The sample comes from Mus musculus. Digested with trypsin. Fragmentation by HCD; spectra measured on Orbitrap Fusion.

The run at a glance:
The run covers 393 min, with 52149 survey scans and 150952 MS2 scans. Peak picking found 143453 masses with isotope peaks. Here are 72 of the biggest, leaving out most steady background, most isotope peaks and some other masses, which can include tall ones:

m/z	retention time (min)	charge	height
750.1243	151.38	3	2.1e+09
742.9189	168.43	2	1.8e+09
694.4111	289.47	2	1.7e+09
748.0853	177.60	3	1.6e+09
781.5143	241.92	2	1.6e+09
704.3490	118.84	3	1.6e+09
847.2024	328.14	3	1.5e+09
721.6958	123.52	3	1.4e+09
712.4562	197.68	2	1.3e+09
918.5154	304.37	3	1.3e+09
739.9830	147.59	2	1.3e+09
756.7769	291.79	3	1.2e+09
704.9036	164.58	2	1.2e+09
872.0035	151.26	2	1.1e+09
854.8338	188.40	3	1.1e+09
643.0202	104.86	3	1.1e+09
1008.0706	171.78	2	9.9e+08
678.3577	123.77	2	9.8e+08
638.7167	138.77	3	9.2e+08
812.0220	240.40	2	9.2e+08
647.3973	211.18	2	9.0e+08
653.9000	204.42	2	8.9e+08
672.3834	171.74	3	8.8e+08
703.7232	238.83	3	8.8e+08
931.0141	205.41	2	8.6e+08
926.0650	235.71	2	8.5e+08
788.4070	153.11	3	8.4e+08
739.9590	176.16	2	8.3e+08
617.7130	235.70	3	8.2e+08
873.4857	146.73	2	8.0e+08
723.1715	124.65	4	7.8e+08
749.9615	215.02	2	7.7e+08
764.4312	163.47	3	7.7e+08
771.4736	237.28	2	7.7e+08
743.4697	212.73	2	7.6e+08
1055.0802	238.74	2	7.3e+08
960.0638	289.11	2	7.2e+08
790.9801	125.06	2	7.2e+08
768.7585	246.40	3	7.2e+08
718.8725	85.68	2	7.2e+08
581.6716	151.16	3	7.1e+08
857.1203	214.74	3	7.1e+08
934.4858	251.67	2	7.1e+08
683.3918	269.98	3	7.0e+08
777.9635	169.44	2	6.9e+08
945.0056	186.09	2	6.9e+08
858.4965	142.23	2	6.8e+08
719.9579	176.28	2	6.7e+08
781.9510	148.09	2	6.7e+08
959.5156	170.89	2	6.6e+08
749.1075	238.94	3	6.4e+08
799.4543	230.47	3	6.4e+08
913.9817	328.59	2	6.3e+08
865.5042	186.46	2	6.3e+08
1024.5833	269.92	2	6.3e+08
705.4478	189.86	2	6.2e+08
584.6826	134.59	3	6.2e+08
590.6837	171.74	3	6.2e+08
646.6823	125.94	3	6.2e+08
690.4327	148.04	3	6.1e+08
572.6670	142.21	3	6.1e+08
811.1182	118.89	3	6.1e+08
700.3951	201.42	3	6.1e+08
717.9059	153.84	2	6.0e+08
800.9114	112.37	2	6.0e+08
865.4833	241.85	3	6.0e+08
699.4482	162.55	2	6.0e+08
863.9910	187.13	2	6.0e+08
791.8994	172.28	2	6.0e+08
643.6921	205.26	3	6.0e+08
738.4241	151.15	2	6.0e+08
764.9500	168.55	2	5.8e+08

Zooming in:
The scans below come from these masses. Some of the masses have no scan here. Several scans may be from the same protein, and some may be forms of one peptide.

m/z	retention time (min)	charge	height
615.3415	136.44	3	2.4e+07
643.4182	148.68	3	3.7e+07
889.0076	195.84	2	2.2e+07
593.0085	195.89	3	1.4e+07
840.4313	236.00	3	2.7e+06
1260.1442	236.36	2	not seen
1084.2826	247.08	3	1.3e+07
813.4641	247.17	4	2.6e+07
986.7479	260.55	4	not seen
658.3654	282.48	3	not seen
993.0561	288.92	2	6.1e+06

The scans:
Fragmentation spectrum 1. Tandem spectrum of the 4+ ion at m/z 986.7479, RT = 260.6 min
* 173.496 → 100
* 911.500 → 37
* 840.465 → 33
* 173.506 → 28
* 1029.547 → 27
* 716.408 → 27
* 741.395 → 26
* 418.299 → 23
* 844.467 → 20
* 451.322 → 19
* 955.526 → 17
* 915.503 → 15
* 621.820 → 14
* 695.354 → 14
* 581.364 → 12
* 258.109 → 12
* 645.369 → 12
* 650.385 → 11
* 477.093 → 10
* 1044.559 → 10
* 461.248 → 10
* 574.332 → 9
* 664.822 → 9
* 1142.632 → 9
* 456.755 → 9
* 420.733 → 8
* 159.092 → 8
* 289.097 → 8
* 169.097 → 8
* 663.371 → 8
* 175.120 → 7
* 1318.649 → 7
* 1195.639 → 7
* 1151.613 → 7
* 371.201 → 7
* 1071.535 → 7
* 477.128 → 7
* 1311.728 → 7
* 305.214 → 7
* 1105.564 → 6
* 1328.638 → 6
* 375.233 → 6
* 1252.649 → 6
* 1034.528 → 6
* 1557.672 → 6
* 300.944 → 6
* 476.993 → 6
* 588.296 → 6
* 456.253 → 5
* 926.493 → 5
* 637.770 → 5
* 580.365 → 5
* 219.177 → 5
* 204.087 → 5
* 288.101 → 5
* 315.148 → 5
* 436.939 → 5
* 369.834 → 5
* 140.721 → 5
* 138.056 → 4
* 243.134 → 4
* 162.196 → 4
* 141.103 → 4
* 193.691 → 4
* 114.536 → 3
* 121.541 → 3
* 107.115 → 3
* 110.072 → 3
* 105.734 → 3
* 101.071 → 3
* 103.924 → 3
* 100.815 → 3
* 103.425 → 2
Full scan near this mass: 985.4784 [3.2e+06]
Ion assignments: 175.120 [y1], 461.248 [y4], 574.332 [y5], 645.369 [y6], 716.408 [y7], 844.467 [y8], 915.503 [y9], 1029.547 [y10], 1142.632 [y11], 418.299 [b1], 581.364 [b2], 741.395 [b3], 840.465 [b4], 911.500 [b5], 1071.535 [b6], 1328.638 [b8], 101.071 [immonium Q], 305.214 [whole tag]
ID: [TMTpro]-IYC[Carbamidomethyl]VAC[Carbamidomethyl]QELDSDVDK[TMTpro]DNPALNAQAALSQAR
Conf.: very strong
From: Protein ZNRD2 (Znrd2, P56873)

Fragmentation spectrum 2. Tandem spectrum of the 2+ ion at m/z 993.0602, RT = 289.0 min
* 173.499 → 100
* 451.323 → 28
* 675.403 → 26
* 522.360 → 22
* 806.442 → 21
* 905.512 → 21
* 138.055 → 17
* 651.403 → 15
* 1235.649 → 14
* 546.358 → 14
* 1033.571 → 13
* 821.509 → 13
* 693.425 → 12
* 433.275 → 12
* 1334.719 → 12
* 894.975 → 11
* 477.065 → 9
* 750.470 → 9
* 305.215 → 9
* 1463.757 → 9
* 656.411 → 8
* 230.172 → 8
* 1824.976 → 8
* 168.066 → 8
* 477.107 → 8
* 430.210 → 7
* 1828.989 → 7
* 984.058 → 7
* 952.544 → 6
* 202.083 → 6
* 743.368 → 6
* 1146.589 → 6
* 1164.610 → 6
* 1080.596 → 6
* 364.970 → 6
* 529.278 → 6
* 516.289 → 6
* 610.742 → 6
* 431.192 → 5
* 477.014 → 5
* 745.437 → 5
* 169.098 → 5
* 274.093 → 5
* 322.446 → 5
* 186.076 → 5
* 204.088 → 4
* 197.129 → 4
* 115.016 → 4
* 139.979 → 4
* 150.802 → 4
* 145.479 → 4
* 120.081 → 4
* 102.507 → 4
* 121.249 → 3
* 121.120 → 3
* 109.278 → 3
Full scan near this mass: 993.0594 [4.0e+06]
Ion assignments: 451.323 [y1], 522.360 [y2], 651.403 [y3], 750.470 [y4], 821.509 [y5], 952.544 [y6], 433.275 [b2], 546.358 [b3], 675.403 [b4], 806.442 [b5], 905.512 [b6], 1033.571 [b7], 1164.610 [b8], 1235.649 [b9], 1334.719 [b10], 1463.757 [b11], 984.058 [precursor-H2O++], 430.210 [internal VQMA], 305.215 [whole tag]
ID: [TMTpro]-GALEMVQMAVEAK[TMTpro]
Conf.: very strong
From: Trafficking protein particle complex subunit 3 (Trappc3, O55013)

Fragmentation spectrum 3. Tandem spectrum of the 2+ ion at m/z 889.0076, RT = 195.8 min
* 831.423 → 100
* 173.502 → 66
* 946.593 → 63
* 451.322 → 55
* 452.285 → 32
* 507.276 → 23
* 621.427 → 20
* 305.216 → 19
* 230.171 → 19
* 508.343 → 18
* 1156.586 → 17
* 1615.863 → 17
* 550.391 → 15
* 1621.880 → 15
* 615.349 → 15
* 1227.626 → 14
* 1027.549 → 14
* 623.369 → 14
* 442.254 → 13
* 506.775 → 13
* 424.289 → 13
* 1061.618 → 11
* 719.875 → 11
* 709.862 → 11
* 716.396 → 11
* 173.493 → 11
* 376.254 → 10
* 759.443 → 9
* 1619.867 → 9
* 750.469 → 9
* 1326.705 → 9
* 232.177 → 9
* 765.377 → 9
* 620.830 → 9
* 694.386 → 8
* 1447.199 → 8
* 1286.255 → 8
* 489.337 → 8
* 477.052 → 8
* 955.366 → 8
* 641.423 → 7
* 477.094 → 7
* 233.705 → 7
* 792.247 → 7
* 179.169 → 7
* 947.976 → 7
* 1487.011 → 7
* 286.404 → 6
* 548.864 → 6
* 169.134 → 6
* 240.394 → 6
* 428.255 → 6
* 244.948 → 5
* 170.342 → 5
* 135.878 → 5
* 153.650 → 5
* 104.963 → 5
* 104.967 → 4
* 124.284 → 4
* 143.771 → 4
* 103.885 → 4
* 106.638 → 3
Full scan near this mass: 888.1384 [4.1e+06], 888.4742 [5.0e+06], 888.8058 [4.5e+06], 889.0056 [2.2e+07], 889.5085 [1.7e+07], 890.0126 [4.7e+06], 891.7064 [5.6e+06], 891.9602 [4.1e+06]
Ion assignments: 451.322 [y1], 550.391 [y2], 621.427 [y3], 750.469 [y4], 946.593 [y6], 1061.618 [y7], 452.285 [b1], 615.349 [b2], 716.396 [b3], 831.423 [b4], 1027.549 [b6], 1156.586 [b7], 1227.626 [b8], 1326.705 [b9], 424.289 [a1], 305.216 [whole tag]
ID: [TMTpro]-FYTDPVEAVK[TMTpro]
Conf.: very strong
From: Succinyl-CoA:3-ketoacid coenzyme A transferase 1, mitochondrial (Oxct1, Q9D0K2)

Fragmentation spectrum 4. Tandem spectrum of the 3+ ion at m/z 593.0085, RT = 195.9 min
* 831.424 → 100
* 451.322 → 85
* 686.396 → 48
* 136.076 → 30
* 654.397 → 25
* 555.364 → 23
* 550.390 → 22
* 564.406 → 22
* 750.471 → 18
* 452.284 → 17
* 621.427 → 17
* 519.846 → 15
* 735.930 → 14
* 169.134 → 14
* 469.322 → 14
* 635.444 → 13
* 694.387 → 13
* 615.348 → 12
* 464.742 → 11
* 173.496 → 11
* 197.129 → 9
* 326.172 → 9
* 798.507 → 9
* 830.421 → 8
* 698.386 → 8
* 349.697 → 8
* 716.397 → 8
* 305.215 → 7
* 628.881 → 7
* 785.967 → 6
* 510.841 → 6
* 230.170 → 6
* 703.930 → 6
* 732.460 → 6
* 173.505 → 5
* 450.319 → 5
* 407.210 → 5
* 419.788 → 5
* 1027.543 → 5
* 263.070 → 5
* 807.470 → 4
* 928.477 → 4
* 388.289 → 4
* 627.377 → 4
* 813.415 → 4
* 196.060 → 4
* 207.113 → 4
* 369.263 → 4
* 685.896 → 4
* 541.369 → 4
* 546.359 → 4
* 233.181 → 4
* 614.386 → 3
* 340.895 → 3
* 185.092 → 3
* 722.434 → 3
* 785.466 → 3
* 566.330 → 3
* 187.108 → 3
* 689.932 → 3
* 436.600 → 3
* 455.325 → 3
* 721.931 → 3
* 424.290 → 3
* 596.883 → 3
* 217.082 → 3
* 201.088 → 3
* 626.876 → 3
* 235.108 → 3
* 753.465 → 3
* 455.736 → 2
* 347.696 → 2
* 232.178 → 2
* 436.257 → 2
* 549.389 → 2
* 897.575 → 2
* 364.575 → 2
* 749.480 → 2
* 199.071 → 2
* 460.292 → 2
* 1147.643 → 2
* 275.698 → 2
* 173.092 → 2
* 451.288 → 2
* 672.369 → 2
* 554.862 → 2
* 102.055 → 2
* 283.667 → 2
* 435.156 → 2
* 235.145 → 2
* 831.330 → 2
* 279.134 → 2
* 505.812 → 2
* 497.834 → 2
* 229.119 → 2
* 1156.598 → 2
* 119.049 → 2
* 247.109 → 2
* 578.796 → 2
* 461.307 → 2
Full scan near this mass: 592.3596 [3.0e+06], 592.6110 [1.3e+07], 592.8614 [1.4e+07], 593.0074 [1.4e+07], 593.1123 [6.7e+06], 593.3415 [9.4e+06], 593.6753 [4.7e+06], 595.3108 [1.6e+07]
Same neutral mass as scan 3, in a different charge state and at about the same time. The peaks in common include scan 3's b3, b4, b6, b7, y1, y2, y3 and y4.
Ion assignments: 451.322 [y1], 550.390 [y2], 275.698 [y2++], 621.427 [y3], 750.471 [y4], 452.284 [b1], 615.348 [b2], 716.397 [b3], 831.424 [b4], 928.477 [b5], 1027.543 [b6], 1156.598 [b7], 732.460 [y4-H2O], 698.386 [b3-H2O], 813.415 [b4-H2O], 424.290 [a1], 169.134 [internal PV-CO], 173.092 [internal EA-CO], 197.129 [internal PV], 199.071 [internal TD-H2O], 201.088 [internal EA], 217.082 [internal TD], 229.119 [internal VE], 326.172 [internal PVE], 102.055 [immonium E], 136.076 [immonium Y], 305.215 [whole tag]
ID: [TMTpro]-FYTDPVEAVK[TMTpro]
Conf.: very strong
From: Succinyl-CoA:3-ketoacid coenzyme A transferase 1, mitochondrial (Oxct1, Q9D0K2)

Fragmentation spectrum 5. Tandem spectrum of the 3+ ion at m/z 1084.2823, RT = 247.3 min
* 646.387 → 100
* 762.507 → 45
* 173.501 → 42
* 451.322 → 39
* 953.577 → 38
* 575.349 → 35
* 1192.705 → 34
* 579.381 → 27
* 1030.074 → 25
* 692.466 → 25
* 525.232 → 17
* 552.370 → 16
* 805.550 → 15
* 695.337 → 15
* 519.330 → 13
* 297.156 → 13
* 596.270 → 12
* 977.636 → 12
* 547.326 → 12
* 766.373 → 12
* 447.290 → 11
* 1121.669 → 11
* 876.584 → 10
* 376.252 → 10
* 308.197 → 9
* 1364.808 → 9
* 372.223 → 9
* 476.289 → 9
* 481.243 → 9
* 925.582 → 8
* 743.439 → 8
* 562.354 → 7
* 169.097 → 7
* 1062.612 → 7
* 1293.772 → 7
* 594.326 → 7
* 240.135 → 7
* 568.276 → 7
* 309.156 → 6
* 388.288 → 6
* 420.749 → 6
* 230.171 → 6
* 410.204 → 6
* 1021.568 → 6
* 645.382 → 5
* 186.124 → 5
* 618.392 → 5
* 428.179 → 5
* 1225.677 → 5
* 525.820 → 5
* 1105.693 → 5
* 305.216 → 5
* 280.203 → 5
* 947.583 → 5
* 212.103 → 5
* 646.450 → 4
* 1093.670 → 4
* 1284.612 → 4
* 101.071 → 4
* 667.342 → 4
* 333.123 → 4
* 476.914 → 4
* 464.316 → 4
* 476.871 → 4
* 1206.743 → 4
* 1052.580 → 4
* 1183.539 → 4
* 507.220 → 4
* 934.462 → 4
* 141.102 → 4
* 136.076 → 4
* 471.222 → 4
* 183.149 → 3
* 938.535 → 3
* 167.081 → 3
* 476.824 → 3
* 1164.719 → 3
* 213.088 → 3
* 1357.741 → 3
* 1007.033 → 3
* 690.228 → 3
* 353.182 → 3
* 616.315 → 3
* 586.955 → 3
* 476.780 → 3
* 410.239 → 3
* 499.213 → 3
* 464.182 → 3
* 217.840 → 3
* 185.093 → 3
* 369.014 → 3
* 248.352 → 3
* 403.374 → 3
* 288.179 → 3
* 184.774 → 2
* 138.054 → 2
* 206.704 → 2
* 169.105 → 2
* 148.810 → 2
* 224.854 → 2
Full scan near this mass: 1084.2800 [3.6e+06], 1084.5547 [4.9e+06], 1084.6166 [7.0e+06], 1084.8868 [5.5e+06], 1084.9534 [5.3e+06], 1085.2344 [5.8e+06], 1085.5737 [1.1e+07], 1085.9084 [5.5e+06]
Ion assignments: 451.322 [y1], 579.381 [y2], 692.466 [y3], 805.550 [y4], 876.584 [y5], 977.636 [y6], 1105.693 [y7], 1206.743 [y8], 1293.772 [y9], 1364.808 [y10], 1030.074 [y17++], 376.252 [b1], 447.290 [b2], 575.349 [b3], 646.387 [b4], 743.439 [b5], 953.577 [b7], 1121.669 [b9], 1192.705 [b10], 562.354 [y2-NH3], 1021.568 [y17-NH3++], 618.392 [a4], 925.582 [a7], 1093.670 [a9], 141.102 [internal AP-CO], 169.097 [internal AP], 212.103 [internal PN], 240.135 [internal PAA], 297.156 [internal QAP], 308.197 [internal PPL], 309.156 [internal PPN], 410.204 [internal PPNT], 428.179 [internal PNTD], 476.289 [internal PPLPA], 499.213 [internal PNTDA], 525.232 [internal PPNTD], 547.326 [internal PPLPAA], 596.270 [internal PPNTDA], 101.071 [immonium Q], 305.216 [whole tag]
ID: [TMTpro]-AAQAPPLPAAPPNTDAVASTQTALLQK[TMTpro]
Conf.: very strong
From: Protein ZNRD2 (Znrd2, P56873)

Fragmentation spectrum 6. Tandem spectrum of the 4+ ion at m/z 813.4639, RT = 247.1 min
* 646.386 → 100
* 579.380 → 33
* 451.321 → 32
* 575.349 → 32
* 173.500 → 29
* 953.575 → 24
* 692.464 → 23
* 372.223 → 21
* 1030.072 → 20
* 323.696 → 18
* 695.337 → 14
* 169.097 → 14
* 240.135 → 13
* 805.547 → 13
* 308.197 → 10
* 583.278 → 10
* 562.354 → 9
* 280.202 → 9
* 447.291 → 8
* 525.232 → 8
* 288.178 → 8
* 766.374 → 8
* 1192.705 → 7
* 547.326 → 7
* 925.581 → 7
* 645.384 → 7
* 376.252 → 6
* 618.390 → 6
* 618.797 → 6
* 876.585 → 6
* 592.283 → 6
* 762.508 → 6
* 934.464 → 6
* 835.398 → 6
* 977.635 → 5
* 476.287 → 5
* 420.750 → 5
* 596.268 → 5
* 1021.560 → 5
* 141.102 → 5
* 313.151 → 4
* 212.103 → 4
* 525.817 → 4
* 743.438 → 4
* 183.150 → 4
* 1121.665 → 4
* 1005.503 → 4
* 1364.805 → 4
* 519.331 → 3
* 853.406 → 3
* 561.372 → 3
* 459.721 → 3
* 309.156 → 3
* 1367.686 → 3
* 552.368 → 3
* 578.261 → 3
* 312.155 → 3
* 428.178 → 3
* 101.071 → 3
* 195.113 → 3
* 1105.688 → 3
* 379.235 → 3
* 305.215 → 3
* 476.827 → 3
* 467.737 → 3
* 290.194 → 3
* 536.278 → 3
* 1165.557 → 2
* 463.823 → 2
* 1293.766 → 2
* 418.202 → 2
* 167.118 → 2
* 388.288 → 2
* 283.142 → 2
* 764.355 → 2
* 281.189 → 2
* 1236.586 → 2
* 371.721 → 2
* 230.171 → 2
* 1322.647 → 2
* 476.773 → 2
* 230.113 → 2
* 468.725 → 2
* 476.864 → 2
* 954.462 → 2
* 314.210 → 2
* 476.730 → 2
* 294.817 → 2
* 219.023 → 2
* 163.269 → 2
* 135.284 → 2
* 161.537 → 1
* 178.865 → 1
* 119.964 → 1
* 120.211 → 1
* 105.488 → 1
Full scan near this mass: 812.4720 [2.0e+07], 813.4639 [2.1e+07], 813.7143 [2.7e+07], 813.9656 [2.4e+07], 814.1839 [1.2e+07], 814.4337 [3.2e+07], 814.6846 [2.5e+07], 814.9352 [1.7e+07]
The same neutral mass as scan 5, in a different charge state and at about the same time. The peaks in common include that scan's y3, y4, y5, y6, y7, y9, y10 and y17++.
Ion assignments: 451.321 [y1], 579.380 [y2], 290.194 [y2++], 692.464 [y3], 805.547 [y4], 876.585 [y5], 977.635 [y6], 1105.688 [y7], 1293.766 [y9], 1364.805 [y10], 1030.072 [y17++], 376.252 [b1], 447.291 [b2], 575.349 [b3], 646.386 [b4], 743.438 [b5], 953.575 [b7], 1121.665 [b9], 1192.705 [b10], 561.372 [y2-H2O], 562.354 [y2-NH3], 1021.560 [y17-NH3++], 618.390 [a4], 925.581 [a7], 141.102 [internal AP-CO], 167.118 [internal PP-CO], 169.097 [internal AP], 195.113 [internal PP], 212.103 [internal PN], 230.113 [internal TQ], 240.135 [internal PAA], 308.197 [internal PPL], 309.156 [internal PPN], 313.151 [internal PNT], 379.235 [internal APPL], 428.178 [internal PNTD], 476.287 [internal PPLPA], 525.232 [internal PPNTD], 547.326 [internal PPLPAA], 596.268 [internal PPNTDA], 101.071 [immonium Q], 305.215 [whole tag]
ID: [TMTpro]-AAQAPPLPAAPPNTDAVASTQTALLQK[TMTpro]
Conf.: very strong
From: Protein ZNRD2 (Znrd2, P56873)

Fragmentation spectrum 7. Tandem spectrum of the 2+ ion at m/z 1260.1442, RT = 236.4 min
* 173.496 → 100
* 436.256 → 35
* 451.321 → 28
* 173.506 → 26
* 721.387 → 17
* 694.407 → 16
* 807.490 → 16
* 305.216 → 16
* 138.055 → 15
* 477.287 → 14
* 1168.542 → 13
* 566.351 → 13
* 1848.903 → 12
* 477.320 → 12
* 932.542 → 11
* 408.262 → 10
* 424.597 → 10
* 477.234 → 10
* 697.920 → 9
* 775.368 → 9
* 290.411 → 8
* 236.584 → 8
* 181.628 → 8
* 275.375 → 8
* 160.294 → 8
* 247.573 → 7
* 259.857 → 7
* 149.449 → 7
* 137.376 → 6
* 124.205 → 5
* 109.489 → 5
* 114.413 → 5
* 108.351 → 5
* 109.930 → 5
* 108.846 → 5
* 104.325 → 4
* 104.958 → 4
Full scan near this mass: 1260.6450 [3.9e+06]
Ion assignments: 451.321 [y1], 566.351 [y2], 694.407 [y3], 807.490 [y4], 436.256 [b1], 721.387 [b4], 1168.542 [b8], 408.262 [a1], 305.216 [whole tag]
ID: [TMTpro]-MLGDTC[Carbamidomethyl]ADC[Carbamidomethyl]GTILLQDK[TMTpro]
Conf.: strong
From: Protein ZNRD2 (Znrd2, P56873)

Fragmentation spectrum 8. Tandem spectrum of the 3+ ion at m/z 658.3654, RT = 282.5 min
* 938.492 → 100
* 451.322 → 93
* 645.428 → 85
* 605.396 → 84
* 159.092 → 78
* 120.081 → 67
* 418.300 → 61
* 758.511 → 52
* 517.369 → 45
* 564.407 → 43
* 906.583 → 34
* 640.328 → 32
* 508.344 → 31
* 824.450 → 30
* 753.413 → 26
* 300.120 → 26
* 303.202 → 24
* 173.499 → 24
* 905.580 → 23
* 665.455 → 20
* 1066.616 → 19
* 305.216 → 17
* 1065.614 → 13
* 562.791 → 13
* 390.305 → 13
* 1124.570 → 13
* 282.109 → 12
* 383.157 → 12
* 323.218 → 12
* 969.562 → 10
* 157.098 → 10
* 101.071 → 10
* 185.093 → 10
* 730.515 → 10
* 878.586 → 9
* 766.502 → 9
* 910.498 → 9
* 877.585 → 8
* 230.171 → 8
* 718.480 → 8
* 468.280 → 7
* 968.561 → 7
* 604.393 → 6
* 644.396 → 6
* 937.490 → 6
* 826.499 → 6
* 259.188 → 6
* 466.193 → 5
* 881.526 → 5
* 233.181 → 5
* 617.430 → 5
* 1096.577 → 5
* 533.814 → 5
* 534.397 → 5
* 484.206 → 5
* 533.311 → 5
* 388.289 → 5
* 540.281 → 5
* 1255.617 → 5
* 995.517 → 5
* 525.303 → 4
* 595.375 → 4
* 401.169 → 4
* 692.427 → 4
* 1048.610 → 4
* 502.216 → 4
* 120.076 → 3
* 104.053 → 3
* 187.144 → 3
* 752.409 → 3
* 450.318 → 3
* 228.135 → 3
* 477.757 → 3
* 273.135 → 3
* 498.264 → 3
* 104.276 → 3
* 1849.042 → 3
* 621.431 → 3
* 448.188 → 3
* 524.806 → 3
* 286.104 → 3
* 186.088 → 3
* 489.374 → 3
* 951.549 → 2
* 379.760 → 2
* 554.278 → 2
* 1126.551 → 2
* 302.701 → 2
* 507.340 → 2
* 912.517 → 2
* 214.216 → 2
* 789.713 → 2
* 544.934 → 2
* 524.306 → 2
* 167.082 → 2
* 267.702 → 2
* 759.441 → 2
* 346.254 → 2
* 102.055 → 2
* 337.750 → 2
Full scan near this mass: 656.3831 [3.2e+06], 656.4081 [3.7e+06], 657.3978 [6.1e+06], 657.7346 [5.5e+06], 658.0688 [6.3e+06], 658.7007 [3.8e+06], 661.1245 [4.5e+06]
Ion assignments: 451.322 [y1], 508.344 [y2], 605.396 [y3], 303.202 [y3++], 718.480 [y4], 468.280 [b1], 525.303 [b2], 640.328 [b3], 753.413 [b4], 824.450 [b5], 938.492 [b6], 1124.570 [b7], 1255.617 [b8], 910.498 [a6], 1096.577 [a7], 104.053 [immonium M], 159.092 [immonium W], 305.216 [whole tag]
ID: [TMTpro]-YGDLANWMIPGK[TMTpro]
Conf.: very strong
From: Succinyl-CoA:3-ketoacid coenzyme A transferase 1, mitochondrial (Oxct1, Q9D0K2)
Apparently also in the isolation window: [TMTpro]-LVQLFPSDTTLK[TMTpro], charge 3, m/z 657.40; its peaks: 517.369 [b2], 564.407 [y2], 645.428 [b3], 665.455 [y3], 758.511 [b4], 766.502 [y4], 881.526 [y5], 905.580 [b5], 968.561 [y6], 1065.614 [y7]

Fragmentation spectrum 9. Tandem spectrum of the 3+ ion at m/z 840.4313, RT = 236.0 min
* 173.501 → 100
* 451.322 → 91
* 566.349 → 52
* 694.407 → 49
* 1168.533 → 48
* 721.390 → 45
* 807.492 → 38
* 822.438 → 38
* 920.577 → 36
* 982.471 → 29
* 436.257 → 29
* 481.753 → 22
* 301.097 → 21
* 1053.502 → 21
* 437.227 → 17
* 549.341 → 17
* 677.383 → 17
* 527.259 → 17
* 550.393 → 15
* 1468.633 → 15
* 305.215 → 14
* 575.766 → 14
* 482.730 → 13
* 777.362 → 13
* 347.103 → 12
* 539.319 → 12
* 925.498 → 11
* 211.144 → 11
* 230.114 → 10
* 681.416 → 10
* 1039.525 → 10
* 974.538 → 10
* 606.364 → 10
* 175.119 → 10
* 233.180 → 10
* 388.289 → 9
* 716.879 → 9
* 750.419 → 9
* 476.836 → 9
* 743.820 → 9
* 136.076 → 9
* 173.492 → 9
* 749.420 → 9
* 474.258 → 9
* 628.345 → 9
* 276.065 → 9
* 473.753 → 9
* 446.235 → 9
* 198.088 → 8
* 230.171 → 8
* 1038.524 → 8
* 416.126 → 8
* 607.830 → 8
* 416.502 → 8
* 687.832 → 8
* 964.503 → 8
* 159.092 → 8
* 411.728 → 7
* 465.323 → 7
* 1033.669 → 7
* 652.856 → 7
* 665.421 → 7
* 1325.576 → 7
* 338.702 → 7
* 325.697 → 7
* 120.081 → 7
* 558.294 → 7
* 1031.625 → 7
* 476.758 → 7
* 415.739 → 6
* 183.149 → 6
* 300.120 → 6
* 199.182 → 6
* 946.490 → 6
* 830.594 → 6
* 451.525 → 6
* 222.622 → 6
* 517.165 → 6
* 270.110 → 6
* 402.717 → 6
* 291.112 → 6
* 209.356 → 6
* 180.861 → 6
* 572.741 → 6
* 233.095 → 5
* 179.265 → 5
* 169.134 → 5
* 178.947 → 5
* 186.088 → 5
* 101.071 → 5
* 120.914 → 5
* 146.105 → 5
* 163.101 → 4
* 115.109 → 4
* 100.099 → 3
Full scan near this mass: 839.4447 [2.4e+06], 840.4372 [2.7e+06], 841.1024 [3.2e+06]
Same neutral mass as scan 7, at another charge and at about the same time. The peaks in common include scan 7's b1, b4, b8, y1, y2, y3 and y4.
Ion assignments: 451.322 [y1], 566.349 [y2], 694.407 [y3], 807.492 [y4], 920.577 [y5], 1033.669 [y6], 436.257 [b1], 549.341 [b2], 606.364 [b3], 721.390 [b4], 822.438 [b5], 982.471 [b6], 1053.502 [b7], 1168.533 [b8], 677.383 [y3-NH3], 338.702 [y3-H2O++], 1468.633 [b11-H2O], 276.065 [internal DC[Carbamidomethyl]], 347.103 [internal C[Carbamidomethyl]AD], 101.071 [immonium Q], 305.215 [whole tag]
ID: [TMTpro]-MLGDTC[Carbamidomethyl]ADC[Carbamidomethyl]GTILLQDK[TMTpro]
Conf.: very strong
From: Protein ZNRD2 (Znrd2, P56873)

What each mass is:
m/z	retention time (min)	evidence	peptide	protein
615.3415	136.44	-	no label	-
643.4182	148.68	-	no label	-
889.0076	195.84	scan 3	[TMTpro]-FYTDPVEAVK[TMTpro]	Oxct1
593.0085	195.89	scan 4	[TMTpro]-FYTDPVEAVK[TMTpro]	Oxct1
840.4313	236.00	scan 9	[TMTpro]-MLGDTC[Carbamidomethyl]ADC[Carbamidomethyl]GTILLQDK[TMTpro]	Znrd2
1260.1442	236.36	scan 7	[TMTpro]-MLGDTC[Carbamidomethyl]ADC[Carbamidomethyl]GTILLQDK[TMTpro]	Znrd2
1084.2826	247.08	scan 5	[TMTpro]-AAQAPPLPAAPPNTDAVASTQTALLQK[TMTpro]	Znrd2
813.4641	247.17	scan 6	[TMTpro]-AAQAPPLPAAPPNTDAVASTQTALLQK[TMTpro]	Znrd2
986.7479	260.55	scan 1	[TMTpro]-IYC[Carbamidomethyl]VAC[Carbamidomethyl]QELDSDVDK[TMTpro]DNPALNAQAALSQAR	Znrd2
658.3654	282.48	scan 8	[TMTpro]-YGDLANWMIPGK[TMTpro]	Oxct1
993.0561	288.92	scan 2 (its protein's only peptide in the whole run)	[TMTpro]-GALEMVQMAVEAK[TMTpro]	Trappc3 (rests on one peptide)

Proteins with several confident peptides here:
- Scans 1, 5, 6, 7 and 9: 3 peptides of Protein ZNRD2 (Znrd2, P56873). These scans cover residues 48-64, 68-97 and 134-160 of its 199 residues.
- Scans 3, 4 and 8: 2 peptides of Succinyl-CoA:3-ketoacid coenzyme A transferase 1, mitochondrial (Oxct1, Q9D0K2). These scans cover residues 42-51 and 407-418 of its 520 residues.